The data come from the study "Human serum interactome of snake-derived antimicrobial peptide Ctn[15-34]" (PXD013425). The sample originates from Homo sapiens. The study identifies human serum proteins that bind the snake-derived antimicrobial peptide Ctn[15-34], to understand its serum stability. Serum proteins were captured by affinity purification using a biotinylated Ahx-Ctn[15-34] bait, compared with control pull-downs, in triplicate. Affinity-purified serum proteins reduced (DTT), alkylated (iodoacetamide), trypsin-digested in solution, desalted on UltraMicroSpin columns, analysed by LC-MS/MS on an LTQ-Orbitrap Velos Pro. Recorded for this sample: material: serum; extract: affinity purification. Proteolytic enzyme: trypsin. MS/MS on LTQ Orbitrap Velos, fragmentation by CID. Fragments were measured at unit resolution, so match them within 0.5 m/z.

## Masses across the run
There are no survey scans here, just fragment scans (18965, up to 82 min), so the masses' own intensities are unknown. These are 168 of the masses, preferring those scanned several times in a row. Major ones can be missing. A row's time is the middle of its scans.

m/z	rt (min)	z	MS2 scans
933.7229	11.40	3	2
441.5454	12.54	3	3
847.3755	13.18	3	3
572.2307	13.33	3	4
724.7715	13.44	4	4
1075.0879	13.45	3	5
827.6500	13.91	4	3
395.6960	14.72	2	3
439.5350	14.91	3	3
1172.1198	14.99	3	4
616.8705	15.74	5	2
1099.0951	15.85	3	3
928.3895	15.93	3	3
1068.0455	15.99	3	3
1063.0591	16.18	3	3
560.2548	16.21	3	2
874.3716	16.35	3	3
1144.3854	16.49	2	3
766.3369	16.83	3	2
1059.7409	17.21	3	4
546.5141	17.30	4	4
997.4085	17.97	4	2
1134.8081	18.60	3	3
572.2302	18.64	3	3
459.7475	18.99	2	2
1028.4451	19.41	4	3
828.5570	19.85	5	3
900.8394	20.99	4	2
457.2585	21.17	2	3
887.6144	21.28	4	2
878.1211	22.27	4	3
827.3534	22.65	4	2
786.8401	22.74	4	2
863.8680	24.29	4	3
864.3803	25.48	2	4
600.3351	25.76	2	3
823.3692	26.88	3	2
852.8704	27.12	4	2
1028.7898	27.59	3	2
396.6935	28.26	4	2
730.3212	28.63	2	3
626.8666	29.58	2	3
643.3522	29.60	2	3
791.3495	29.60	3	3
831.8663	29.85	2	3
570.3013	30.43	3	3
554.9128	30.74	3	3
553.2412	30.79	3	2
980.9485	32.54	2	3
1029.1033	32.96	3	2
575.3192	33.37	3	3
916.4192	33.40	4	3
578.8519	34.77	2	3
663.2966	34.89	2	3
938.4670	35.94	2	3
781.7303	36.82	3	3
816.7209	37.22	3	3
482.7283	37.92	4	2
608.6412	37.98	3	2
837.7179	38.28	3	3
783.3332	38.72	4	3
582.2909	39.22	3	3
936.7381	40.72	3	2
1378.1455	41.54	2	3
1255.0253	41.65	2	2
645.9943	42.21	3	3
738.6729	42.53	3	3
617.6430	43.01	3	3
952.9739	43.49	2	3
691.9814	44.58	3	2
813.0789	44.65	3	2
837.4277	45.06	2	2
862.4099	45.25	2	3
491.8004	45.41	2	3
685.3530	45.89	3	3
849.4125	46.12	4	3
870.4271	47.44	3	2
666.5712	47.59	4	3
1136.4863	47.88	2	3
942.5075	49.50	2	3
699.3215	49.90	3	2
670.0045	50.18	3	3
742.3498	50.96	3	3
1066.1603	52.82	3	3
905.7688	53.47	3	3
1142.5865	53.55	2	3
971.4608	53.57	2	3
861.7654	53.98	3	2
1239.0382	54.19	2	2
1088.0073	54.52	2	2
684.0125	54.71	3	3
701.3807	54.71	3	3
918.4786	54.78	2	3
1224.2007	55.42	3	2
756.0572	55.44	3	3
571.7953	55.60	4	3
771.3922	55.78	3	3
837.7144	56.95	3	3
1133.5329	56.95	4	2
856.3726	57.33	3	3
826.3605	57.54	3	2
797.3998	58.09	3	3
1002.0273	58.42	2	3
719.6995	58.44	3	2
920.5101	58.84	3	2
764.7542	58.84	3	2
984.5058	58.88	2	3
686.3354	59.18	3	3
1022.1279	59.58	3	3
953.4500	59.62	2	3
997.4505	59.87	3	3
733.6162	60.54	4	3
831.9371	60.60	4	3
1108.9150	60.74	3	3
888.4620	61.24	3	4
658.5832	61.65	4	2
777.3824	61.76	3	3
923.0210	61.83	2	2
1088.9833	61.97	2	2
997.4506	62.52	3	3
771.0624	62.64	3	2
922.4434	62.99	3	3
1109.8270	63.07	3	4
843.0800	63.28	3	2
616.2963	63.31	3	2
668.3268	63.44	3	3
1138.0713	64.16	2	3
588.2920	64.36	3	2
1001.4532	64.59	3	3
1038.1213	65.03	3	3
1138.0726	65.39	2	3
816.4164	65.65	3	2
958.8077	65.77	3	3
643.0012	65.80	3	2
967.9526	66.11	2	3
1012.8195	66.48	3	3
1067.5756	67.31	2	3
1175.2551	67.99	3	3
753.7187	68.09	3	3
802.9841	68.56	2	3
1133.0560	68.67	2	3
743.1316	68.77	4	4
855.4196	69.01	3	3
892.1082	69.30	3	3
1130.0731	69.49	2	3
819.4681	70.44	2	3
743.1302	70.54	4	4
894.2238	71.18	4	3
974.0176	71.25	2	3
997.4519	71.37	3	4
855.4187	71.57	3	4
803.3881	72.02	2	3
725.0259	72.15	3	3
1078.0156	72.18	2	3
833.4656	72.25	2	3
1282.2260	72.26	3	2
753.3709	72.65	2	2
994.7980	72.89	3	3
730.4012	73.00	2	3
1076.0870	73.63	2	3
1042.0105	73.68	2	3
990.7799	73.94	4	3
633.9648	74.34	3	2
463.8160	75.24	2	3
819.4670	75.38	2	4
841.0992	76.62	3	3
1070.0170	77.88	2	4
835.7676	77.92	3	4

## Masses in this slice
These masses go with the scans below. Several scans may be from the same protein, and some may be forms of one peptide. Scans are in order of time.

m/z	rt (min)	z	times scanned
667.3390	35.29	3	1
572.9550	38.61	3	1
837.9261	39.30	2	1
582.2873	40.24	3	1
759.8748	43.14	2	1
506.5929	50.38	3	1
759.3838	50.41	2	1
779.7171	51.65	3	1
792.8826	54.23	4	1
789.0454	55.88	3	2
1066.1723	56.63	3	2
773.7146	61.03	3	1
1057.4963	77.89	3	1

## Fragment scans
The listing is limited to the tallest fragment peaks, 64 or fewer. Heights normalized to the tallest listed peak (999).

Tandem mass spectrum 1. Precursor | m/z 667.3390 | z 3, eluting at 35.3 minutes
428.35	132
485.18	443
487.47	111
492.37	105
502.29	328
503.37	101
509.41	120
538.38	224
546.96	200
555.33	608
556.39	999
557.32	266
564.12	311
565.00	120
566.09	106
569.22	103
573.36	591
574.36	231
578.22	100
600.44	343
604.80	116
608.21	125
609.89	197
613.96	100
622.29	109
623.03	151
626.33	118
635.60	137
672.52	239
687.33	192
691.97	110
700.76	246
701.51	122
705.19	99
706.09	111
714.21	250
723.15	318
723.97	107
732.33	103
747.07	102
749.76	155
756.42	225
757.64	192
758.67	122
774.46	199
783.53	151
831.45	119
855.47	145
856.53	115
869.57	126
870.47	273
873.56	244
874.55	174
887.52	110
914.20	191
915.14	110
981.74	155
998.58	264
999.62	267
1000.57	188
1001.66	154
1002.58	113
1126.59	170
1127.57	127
Likeliest peptide: TAKDALSSVQESQ[-17.0265]VAQQAR [0.50]; alternatively TAKDALSSVQ[-17.0265]ESQVAQQAR [0.20]; alternatively anything else [0.30]
Localization is not certain.
Interpreted peaks (best match): y4 = 502.29 | y4 isotope = 503.37 | y5-H2O = 555.33 | y10++ = 564.12 | y5 = 573.36 | y5 isotope = 574.36 | b6 = 600.44 | y11++ = 613.96 | y6 = 672.52 | b7 = 687.33 | b8-H2O = 756.42 | b8 = 774.46 | y7 = 783.53 | b9-H2O = 855.47 | y8 = 870.47 | b9 = 873.56 | b9 isotope = 874.55 | y9 = 999.62 | y9 isotope = 1000.57

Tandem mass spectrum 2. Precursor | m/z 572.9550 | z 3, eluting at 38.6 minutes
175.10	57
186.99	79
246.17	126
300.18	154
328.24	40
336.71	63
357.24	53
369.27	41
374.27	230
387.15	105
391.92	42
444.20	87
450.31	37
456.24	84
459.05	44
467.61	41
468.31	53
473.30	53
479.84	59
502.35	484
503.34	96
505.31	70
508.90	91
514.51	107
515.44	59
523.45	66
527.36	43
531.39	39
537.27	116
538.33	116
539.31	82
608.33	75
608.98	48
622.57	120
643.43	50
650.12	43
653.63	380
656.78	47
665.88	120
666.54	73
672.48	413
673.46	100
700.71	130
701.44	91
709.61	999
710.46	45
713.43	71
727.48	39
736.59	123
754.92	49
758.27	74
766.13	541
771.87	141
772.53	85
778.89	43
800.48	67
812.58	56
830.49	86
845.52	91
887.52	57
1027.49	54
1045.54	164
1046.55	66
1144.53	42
Likeliest peptide: DALSSVQESQVAQQAR [0.99]
Interpreted peaks: y1 = 175.10 | b2 = 186.99 | y2 = 246.17 | b3 = 300.18 | y6++ = 336.71 | y3-NH3 = 357.24 | b4-H2O = 369.27 | y3 = 374.27 | b4 = 387.15 | y8++ = 444.20 | b9-H2O++ = 450.31 | b5-H2O = 456.24 | y4 = 502.35 | y4 isotope = 503.34 | y9++ = 508.90 | b10-H2O++ = 514.51 | b10++ = 523.45 | b12++ = 608.33 | y11++ = 622.57 | y12++ = 665.88 | y6 = 672.48 | y6 isotope = 673.46 | b7 = 701.44 | y13++ = 709.61 | b14-H2O++ = 727.48 | b14++ = 736.59 | y14++ = 766.13 | b15++ = 771.87 | y7 = 800.48 | b8 = 830.49 | y8 = 887.52 | b10-H2O = 1027.49 | b10 = 1045.54 | b10 isotope = 1046.55

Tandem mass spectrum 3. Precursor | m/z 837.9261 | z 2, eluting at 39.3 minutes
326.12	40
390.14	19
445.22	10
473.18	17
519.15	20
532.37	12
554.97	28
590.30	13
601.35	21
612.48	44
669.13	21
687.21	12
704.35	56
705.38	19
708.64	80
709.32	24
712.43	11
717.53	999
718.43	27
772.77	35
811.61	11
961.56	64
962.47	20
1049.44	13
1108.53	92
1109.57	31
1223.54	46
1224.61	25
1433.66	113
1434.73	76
Likeliest peptide: LQPLDFKENAEQSR [0.99]
Interpreted peaks: y3 = 390.14 | y4 = 519.15 | y9++ = 554.97 | y5 = 590.30 | y10++ = 612.48 | y11++ = 669.13 | y6 = 704.35 | y6 isotope = 705.38 | y12-H2O++ = 708.64 | y12++ = 717.53 | y8 = 961.56 | y8 isotope = 962.47 | y9 = 1108.53 | y9 isotope = 1109.57 | y10 = 1223.54 | y10 isotope = 1224.61 | y12 = 1433.66 | y12 isotope = 1434.73

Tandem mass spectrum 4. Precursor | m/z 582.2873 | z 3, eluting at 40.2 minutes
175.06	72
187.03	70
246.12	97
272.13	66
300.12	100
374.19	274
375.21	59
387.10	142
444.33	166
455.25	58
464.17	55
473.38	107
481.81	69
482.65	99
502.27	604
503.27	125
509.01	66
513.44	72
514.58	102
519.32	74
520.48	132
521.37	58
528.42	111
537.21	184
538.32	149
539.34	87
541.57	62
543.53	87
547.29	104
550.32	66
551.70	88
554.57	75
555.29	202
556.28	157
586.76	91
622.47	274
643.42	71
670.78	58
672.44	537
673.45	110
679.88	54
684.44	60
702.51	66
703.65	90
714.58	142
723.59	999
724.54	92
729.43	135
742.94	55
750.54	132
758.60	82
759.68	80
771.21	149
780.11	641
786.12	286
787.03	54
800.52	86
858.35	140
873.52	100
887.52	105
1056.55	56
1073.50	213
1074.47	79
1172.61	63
Compared with scan 2, the neutral mass is about 28.00 Da heavier. Recurring here: that scan's y1, y2, y3, y6, y7, y8, y8++ and y9++. Moved by the same mass, divided by the ion's charge: scan 2's b7 to 729.43, b8 to 858.35, b10 to 1073.50, b10++ to 537.21, b14++ to 750.54.
Likeliest peptide: DALSS[+27.9949]VQESQVAQQAR [0.80]; alternatively DALS[+27.9949]SVQESQVAQQAR [0.05]; alternatively anything else [0.15]
Localization is not certain.
Interpreted peaks (best match): y1 = 175.06 | b2 = 187.03 | y2 = 246.12 | a3 = 272.13 | b3 = 300.12 | y3 = 374.19 | y3 isotope = 375.21 | b4 = 387.10 | y8++ = 444.33 | b9-H2O++ = 464.17 | b9++ = 473.38 | y4 or b5 = 502.27 | y9++ = 509.01 | b10-H2O++ = 528.42 | b10++ = 537.21 | y5-H2O = 555.29 | b11++ = 586.76 | y11++ or b12++ = 622.47 | y6 = 672.44 | y6 isotope = 673.45 | y12++ = 679.88 | y13-H2O++ = 714.58 | y13++ = 723.59 | b7 = 729.43 | b14++ = 750.54 | y14++ = 780.11 | b15++ = 786.12 | y7 = 800.52 | b8 = 858.35 | y8 = 887.52 | b10-NH3 = 1056.55 | b10 = 1073.50 | b10 isotope = 1074.47 | b11 = 1172.61

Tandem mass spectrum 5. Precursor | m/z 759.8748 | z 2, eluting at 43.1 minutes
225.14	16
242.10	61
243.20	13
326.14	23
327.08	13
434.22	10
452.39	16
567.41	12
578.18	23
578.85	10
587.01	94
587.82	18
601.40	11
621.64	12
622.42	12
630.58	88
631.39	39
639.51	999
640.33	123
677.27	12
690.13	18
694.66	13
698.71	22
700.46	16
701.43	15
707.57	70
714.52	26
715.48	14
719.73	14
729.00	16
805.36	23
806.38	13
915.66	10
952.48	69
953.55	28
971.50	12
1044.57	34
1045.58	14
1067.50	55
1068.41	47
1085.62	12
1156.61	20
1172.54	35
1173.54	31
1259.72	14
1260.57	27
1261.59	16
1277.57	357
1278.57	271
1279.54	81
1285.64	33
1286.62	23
Relative to scan 3, the neutral mass is about 156.10 Da lighter. Shifted by that mass, divided by the ion's charge: that scan's y8 to 805.36 (y7 here), y9 to 952.48 (y8 here), y12 to 1277.57 (y11 here), y12++ to 639.51 (y11++ here).
Likeliest peptide: LQPLDFKENAEQS [0.99]
Interpreted peaks: b2 = 242.10 | y11-H2O++ = 630.58 | y11++ = 639.51 | b12++ = 707.57 | b6 = 714.52 | b6 isotope = 715.48 | y7 = 805.36 | y7 isotope = 806.38 | y8 = 952.48 | b8 = 971.50 | b10 = 1156.61 | y11-NH3 = 1260.57 | y11-NH3 isotope = 1261.59 | y11 = 1277.57 | y11 isotope = 1278.57 | b11 = 1285.64 | b11 isotope = 1286.62

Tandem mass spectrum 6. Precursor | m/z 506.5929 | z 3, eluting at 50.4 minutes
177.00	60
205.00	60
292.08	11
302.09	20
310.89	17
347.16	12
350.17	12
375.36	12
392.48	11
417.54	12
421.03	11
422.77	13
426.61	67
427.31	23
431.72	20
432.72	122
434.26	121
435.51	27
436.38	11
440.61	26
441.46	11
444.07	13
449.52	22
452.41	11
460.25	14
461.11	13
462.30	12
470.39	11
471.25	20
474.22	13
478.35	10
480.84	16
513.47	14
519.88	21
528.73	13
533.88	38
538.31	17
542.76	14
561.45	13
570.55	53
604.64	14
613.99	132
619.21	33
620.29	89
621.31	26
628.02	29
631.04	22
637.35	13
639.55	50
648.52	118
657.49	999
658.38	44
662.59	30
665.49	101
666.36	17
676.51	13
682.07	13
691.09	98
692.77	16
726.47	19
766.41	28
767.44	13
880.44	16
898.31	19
Likeliest peptide: GFSSLKDYWSTVK [0.99]
Interpreted peaks: a2 = 177.00 | b2 = 205.00 | y11-H2O+++ = 432.72 | y4 = 434.26 | b9-H2O++ = 533.88 | y9++ = 570.55 | y10++ = 613.99 | y5 or b6 = 620.29 | y11-H2O++ = 648.52 | y11++ = 657.49 | y6-NH3 = 766.41 | y6-NH3 isotope = 767.44

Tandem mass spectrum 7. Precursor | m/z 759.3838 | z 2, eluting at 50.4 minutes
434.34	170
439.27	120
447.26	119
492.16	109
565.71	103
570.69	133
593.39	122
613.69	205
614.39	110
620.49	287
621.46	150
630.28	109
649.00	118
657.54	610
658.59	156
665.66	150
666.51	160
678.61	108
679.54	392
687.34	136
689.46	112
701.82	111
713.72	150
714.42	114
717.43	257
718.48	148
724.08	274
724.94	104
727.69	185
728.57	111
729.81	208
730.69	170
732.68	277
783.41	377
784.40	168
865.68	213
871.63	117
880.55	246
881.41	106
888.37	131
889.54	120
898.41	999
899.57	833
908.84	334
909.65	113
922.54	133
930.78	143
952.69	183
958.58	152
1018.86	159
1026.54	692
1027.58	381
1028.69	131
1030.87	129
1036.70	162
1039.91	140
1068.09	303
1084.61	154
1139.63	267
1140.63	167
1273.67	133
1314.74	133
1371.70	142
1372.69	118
Likeliest peptide: GFSSLKDYWSTVK [0.99]
Interpreted peaks: y4 = 434.34 | b5 = 492.16 | y5 or b6 = 620.49 | y11++ = 657.54 | b7-H2O = 717.43 | b7-H2O isotope = 718.48 | y6 = 783.41 | y6 isotope = 784.40 | y7 = 898.41 | y8 = 1026.54 | y8 isotope = 1027.58 | b9 = 1084.61 | y9 = 1139.63 | y9 isotope = 1140.63 | b12 = 1371.70 | b12 isotope = 1372.69

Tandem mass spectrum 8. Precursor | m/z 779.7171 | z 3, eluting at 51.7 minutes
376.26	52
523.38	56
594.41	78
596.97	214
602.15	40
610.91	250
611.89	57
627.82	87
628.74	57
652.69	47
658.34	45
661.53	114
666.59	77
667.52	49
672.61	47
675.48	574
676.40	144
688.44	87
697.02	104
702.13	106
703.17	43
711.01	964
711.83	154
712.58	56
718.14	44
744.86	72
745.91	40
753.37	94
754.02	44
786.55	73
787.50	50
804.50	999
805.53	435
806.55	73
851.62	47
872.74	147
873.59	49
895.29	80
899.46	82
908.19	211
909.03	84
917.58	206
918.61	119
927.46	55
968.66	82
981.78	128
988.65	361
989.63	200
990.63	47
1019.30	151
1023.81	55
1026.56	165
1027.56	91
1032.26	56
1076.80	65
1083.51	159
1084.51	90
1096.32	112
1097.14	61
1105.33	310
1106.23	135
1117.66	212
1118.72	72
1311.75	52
Likeliest peptide: KGDTFSC[+57.0215]MVGHEALPLAFTQK [0.99]
Interpreted peaks: y3 = 376.26 | y4 = 523.38 | y5 = 594.41 | y16+++ = 596.97 | b11++ = 610.91 | y11++ = 627.82 | b12++ = 675.48 | b19+++ = 688.44 | y13-H2O++ = 697.02 | b13++ = 711.01 | y7-H2O = 786.55 | y7 = 804.50 | y7 isotope = 805.53 | y15++ = 851.62 | b16++ = 872.74 | y16++ = 895.29 | b17++ = 908.19 | y8 = 917.58 | y8 isotope = 918.61 | b8 = 927.46 | y17++ = 968.66 | b18++ = 981.78 | y9 = 988.65 | y9 isotope = 989.63 | y18++ = 1019.30 | b9 = 1026.56 | b9 isotope = 1027.56 | b19++ = 1032.26 | y19++ = 1076.80 | b10 = 1083.51 | b10 isotope = 1084.51 | b20++ or y20-H2O++ = 1096.32 | y20++ = 1105.33 | y10 = 1117.66 | y10 isotope = 1118.72 | y12 = 1311.75

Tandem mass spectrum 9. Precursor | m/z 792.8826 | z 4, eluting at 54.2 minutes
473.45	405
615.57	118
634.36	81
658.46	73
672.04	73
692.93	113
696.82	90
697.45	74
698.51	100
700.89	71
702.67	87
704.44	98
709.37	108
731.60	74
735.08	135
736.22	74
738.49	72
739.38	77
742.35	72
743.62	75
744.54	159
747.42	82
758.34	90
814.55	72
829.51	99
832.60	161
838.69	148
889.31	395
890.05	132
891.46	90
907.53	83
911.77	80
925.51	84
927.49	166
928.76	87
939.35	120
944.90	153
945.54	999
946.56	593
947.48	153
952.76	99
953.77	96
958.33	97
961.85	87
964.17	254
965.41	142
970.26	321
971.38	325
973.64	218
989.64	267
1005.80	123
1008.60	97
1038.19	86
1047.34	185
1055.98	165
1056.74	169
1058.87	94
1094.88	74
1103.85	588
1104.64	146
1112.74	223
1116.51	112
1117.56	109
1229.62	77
Likeliest peptide: NFPPSQDASGDLYTTSSQLTLPATQC[+57.0215]LAGK [0.90]
Interpreted peaks: y9++ = 473.45 | y6-H2O = 658.46 | y13++ = 700.89 | y14++ = 744.54 | b16-H2O++ = 832.60 | y16++ = 838.69 | y17++ = 889.31 | y9-H2O or b9-NH3 = 927.49 | y9 = 945.54 | y9 isotope = 946.56 | y18++ = 970.26 | b19++ = 1005.80 | b20++ = 1055.98 | b21-H2O++ = 1103.85 | b21++ = 1112.74 | b11 = 1116.51 | b12 = 1229.62

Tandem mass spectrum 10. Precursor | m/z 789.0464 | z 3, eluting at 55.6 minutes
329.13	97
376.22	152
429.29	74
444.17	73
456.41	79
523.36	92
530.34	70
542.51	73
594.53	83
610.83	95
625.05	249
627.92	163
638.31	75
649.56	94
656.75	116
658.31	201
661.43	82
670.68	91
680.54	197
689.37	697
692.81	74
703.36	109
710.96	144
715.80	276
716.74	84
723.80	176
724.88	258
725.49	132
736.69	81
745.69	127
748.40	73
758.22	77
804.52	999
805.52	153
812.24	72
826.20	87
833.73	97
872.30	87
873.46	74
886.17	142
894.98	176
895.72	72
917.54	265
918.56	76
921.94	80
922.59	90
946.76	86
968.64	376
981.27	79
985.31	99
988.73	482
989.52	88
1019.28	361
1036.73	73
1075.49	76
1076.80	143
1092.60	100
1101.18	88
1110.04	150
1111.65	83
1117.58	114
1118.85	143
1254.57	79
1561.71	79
Likeliest peptide: [+27.9949]-KGDTFSC[+57.0215]MVGHEALPLAFTQK [0.35]; alternatively KGDT[+27.9949]FSC[+57.0215]MVGHEALPLAFTQK [0.20]; alternatively K[+27.9949]GDTFSC[+57.0215]MVGHEALPLAFTQK [0.05]; alternatively anything else [0.40]
Localization is not certain.
Interpreted peaks (best match): b3 = 329.13 | y3 = 376.22 | y4 = 523.36 | b11++ = 625.05 | y11++ = 627.92 | y12++ = 656.75 | b12++ = 689.37 | b13-H2O++ = 715.80 | b13++ = 724.88 | y7 = 804.52 | y7 isotope = 805.52 | y16-H2O++ or b16++ = 886.17 | y16++ = 894.98 | y8 = 917.54 | y8 isotope = 918.56 | b17++ = 921.94 | y17++ = 968.64 | y9 = 988.73 | y18++ = 1019.28 | y19++ = 1076.80 | b20-H2O++ = 1101.18 | b20++ = 1110.04 | y10 = 1117.58 | y11 = 1254.57 | b14 = 1561.71

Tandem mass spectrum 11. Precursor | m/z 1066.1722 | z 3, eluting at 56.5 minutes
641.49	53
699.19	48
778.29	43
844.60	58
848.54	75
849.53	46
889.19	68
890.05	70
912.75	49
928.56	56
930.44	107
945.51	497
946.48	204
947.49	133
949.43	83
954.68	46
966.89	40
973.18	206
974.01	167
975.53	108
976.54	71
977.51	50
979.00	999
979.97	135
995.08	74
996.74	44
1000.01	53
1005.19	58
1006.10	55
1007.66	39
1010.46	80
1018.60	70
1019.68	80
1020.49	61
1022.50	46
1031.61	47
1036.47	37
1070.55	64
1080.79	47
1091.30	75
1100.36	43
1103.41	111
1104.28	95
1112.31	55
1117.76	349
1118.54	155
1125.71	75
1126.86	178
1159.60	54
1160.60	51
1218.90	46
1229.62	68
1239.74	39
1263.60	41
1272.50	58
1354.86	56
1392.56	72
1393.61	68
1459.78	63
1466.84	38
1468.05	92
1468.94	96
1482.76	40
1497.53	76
Likeliest peptide: NFPPSQDASGDLYTTS[+27.9949]SQLTLPATQC[+57.0215]LAGK [0.10]; alternatively NFPPSQDASGDLYTTSS[+27.9949]QLTLPATQC[+57.0215]LAGK [0.10]; alternatively NFPPSQDASGDLYT[+27.9949]TSSQLTLPATQC[+57.0215]LAGK [0.05]; alternatively NFPPSQDASGDLYTT[+27.9949]SSQLTLPATQC[+57.0215]LAGK [0.05]; alternatively anything else [0.70]
Localization is not certain.
Interpreted peaks (best match): y8 = 848.54 | y8 isotope = 849.53 | y9 = 945.51 | y9 isotope = 946.48 | y18-H2O++ = 975.53 | b19-H2O++ = 1010.46 | b19++ = 1019.68 | b21-H2O++ = 1117.76 | b21++ or y21++ = 1126.86 | y11 = 1159.60 | b12 = 1229.62 | y24++ = 1263.60 | b13 = 1392.56 | b13 isotope = 1393.61 | y28++ = 1468.05

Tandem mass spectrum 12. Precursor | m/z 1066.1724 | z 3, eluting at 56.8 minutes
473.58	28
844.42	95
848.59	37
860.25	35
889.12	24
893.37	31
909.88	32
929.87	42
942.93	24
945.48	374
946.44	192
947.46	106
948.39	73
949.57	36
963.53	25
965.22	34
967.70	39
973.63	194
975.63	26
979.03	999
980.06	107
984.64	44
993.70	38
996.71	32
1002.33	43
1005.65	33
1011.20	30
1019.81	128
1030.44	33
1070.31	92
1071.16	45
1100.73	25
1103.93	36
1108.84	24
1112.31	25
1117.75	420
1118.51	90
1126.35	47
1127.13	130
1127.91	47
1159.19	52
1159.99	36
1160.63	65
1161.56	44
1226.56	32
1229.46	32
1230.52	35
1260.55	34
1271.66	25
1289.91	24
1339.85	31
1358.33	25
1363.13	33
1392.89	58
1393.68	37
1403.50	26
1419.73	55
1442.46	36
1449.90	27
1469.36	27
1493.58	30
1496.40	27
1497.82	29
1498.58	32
Likeliest peptide: NFPPSQDASGDLYTTSS[+27.9949]QLTLPATQC[+57.0215]LAGK [0.20]; alternatively NFPPSQDASGDLYTTS[+27.9949]SQLTLPATQC[+57.0215]LAGK [0.10]; alternatively NFPPSQDASGDLYTT[+27.9949]SSQLTLPATQC[+57.0215]LAGK [0.05]; alternatively anything else [0.65]
Localization is not certain.
Interpreted peaks (best match): y8 = 848.59 | y9 = 945.48 | y9 isotope = 946.44 | b19++ = 1019.81 | b20++ = 1070.31 | b21-H2O++ = 1117.75 | y21++ = 1127.13 | b12 = 1229.46 | y27++ = 1419.73 | b14 = 1493.58

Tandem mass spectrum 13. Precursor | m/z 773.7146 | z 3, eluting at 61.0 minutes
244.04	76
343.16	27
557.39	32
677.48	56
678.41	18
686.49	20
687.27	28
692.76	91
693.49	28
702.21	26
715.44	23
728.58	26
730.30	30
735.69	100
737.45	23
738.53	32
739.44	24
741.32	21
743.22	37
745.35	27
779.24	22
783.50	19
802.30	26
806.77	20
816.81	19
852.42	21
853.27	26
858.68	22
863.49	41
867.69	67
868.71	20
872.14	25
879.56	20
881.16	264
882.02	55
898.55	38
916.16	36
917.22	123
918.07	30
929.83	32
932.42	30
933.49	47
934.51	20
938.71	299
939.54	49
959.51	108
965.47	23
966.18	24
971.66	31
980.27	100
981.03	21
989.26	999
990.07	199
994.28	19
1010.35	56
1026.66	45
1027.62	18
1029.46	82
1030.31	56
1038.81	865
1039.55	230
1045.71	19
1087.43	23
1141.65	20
Likeliest peptide: GWVTDGFSSLKDYWSTVKDK [0.99]
Interpreted peaks: b3 = 343.16 | y6 = 677.48 | y6 isotope = 678.41 | y18+++ = 692.76 | y12++ = 735.69 | b7-H2O = 745.35 | y13++ = 779.24 | y7 = 863.49 | y15++ = 881.16 | b16++ = 916.16 | y16++ = 938.71 | b17++ = 965.47 | y17-H2O++ = 980.27 | y17++ = 989.26 | y8 = 1026.66 | y8 isotope = 1027.62 | b18++ = 1029.46 | y18++ = 1038.81 | y9 = 1141.65

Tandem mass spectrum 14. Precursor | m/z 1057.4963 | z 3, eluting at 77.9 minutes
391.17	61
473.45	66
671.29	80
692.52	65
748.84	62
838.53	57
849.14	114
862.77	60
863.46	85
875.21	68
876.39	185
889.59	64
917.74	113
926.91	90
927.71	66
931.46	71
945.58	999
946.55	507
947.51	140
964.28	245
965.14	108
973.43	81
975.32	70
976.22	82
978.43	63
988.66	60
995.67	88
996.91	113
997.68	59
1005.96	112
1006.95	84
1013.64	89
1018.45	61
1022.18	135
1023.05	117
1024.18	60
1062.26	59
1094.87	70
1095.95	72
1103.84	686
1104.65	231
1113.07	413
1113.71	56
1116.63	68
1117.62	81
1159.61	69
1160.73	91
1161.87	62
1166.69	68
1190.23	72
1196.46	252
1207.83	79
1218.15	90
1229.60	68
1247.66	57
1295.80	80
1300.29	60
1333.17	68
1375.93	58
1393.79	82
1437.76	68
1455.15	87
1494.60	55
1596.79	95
Likeliest peptide: N[+0.9840]FPPSQDASGDLYTTSSQLTLPATQ[+0.9840]C[+57.0215]LAGK [0.35]; alternatively NFPPSQ[+0.9840]DASGDLYTTSSQLTLPATQ[+0.9840]C[+57.0215]LAGK [0.20]; alternatively NFPPSQDASGDLYTTSSQ[+0.9840]LTLPATQ[+0.9840]C[+57.0215]LAGK [0.15]; alternatively anything else [0.30]
Localization is not certain.
Interpreted peaks (best match): b17-H2O++ = 876.39 | y17++ = 889.59 | b9 = 945.58 | b19-H2O++ = 996.91 | b19++ = 1005.96 | b21++ = 1113.07 | b11 = 1117.62 | y11 = 1160.73 | b24++ = 1247.66 | b13 = 1393.79 | y28++ = 1455.15 | b14 = 1494.60

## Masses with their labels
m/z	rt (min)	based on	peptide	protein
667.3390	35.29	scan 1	TAKDALSSVQESQ[-17.0265]VAQQAR (uncertain)	APOC3, if the peptide is right
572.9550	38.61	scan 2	DALSSVQESQVAQQAR	APOC3
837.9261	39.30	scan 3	LQPLDFKENAEQSR	SERPINC1
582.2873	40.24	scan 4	DALSS[+27.9949]VQESQVAQQAR (site uncertain)	APOC3
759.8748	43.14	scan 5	LQPLDFKENAEQS	SERPINC1
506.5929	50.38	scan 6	GFSSLKDYWSTVK	APOC3
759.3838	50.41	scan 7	GFSSLKDYWSTVK	APOC3
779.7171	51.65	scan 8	KGDTFSC[+57.0215]MVGHEALPLAFTQK	IGHA1
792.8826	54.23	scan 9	NFPPSQDASGDLYTTSSQLTLPATQC[+57.0215]LAGK	IGHA1
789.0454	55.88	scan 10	[+27.9949]-KGDTFSC[+57.0215]MVGHEALPLAFTQK (only a guess)	IGHA1, if the peptide is right
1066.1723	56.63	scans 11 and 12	NFPPSQDASGDLYTTSS[+27.9949]QLTLPATQC[+57.0215]LAGK (only a guess)	IGHA1, if the peptide is right
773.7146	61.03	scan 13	GWVTDGFSSLKDYWSTVKDK	APOC3
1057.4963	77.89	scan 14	N[+0.9840]FPPSQDASGDLYTTSSQLTLPATQ[+0.9840]C[+57.0215]LAGK (only a guess)	IGHA1, if the peptide is right

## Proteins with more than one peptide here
- Scans 2, 4, 6, 7 and 13: 3 peptides of Apolipoprotein C-III (APOC3, P02656). These scans cover residues 45-80 of its 99 residues. Scan 1 may belong here too.
- Scans 3 and 5: 2 peptides of Antithrombin-III (SERPINC1, P01008). These scans cover residues 202-215 of its 464 residues.
- Scans 8 and 9: 2 peptides of Immunoglobulin heavy constant alpha 1 (IGHA1, P01876). These scans cover residues 52-81 and 307-327 of its 398 residues. Scans 10, 11, 12 and 14 may belong here too.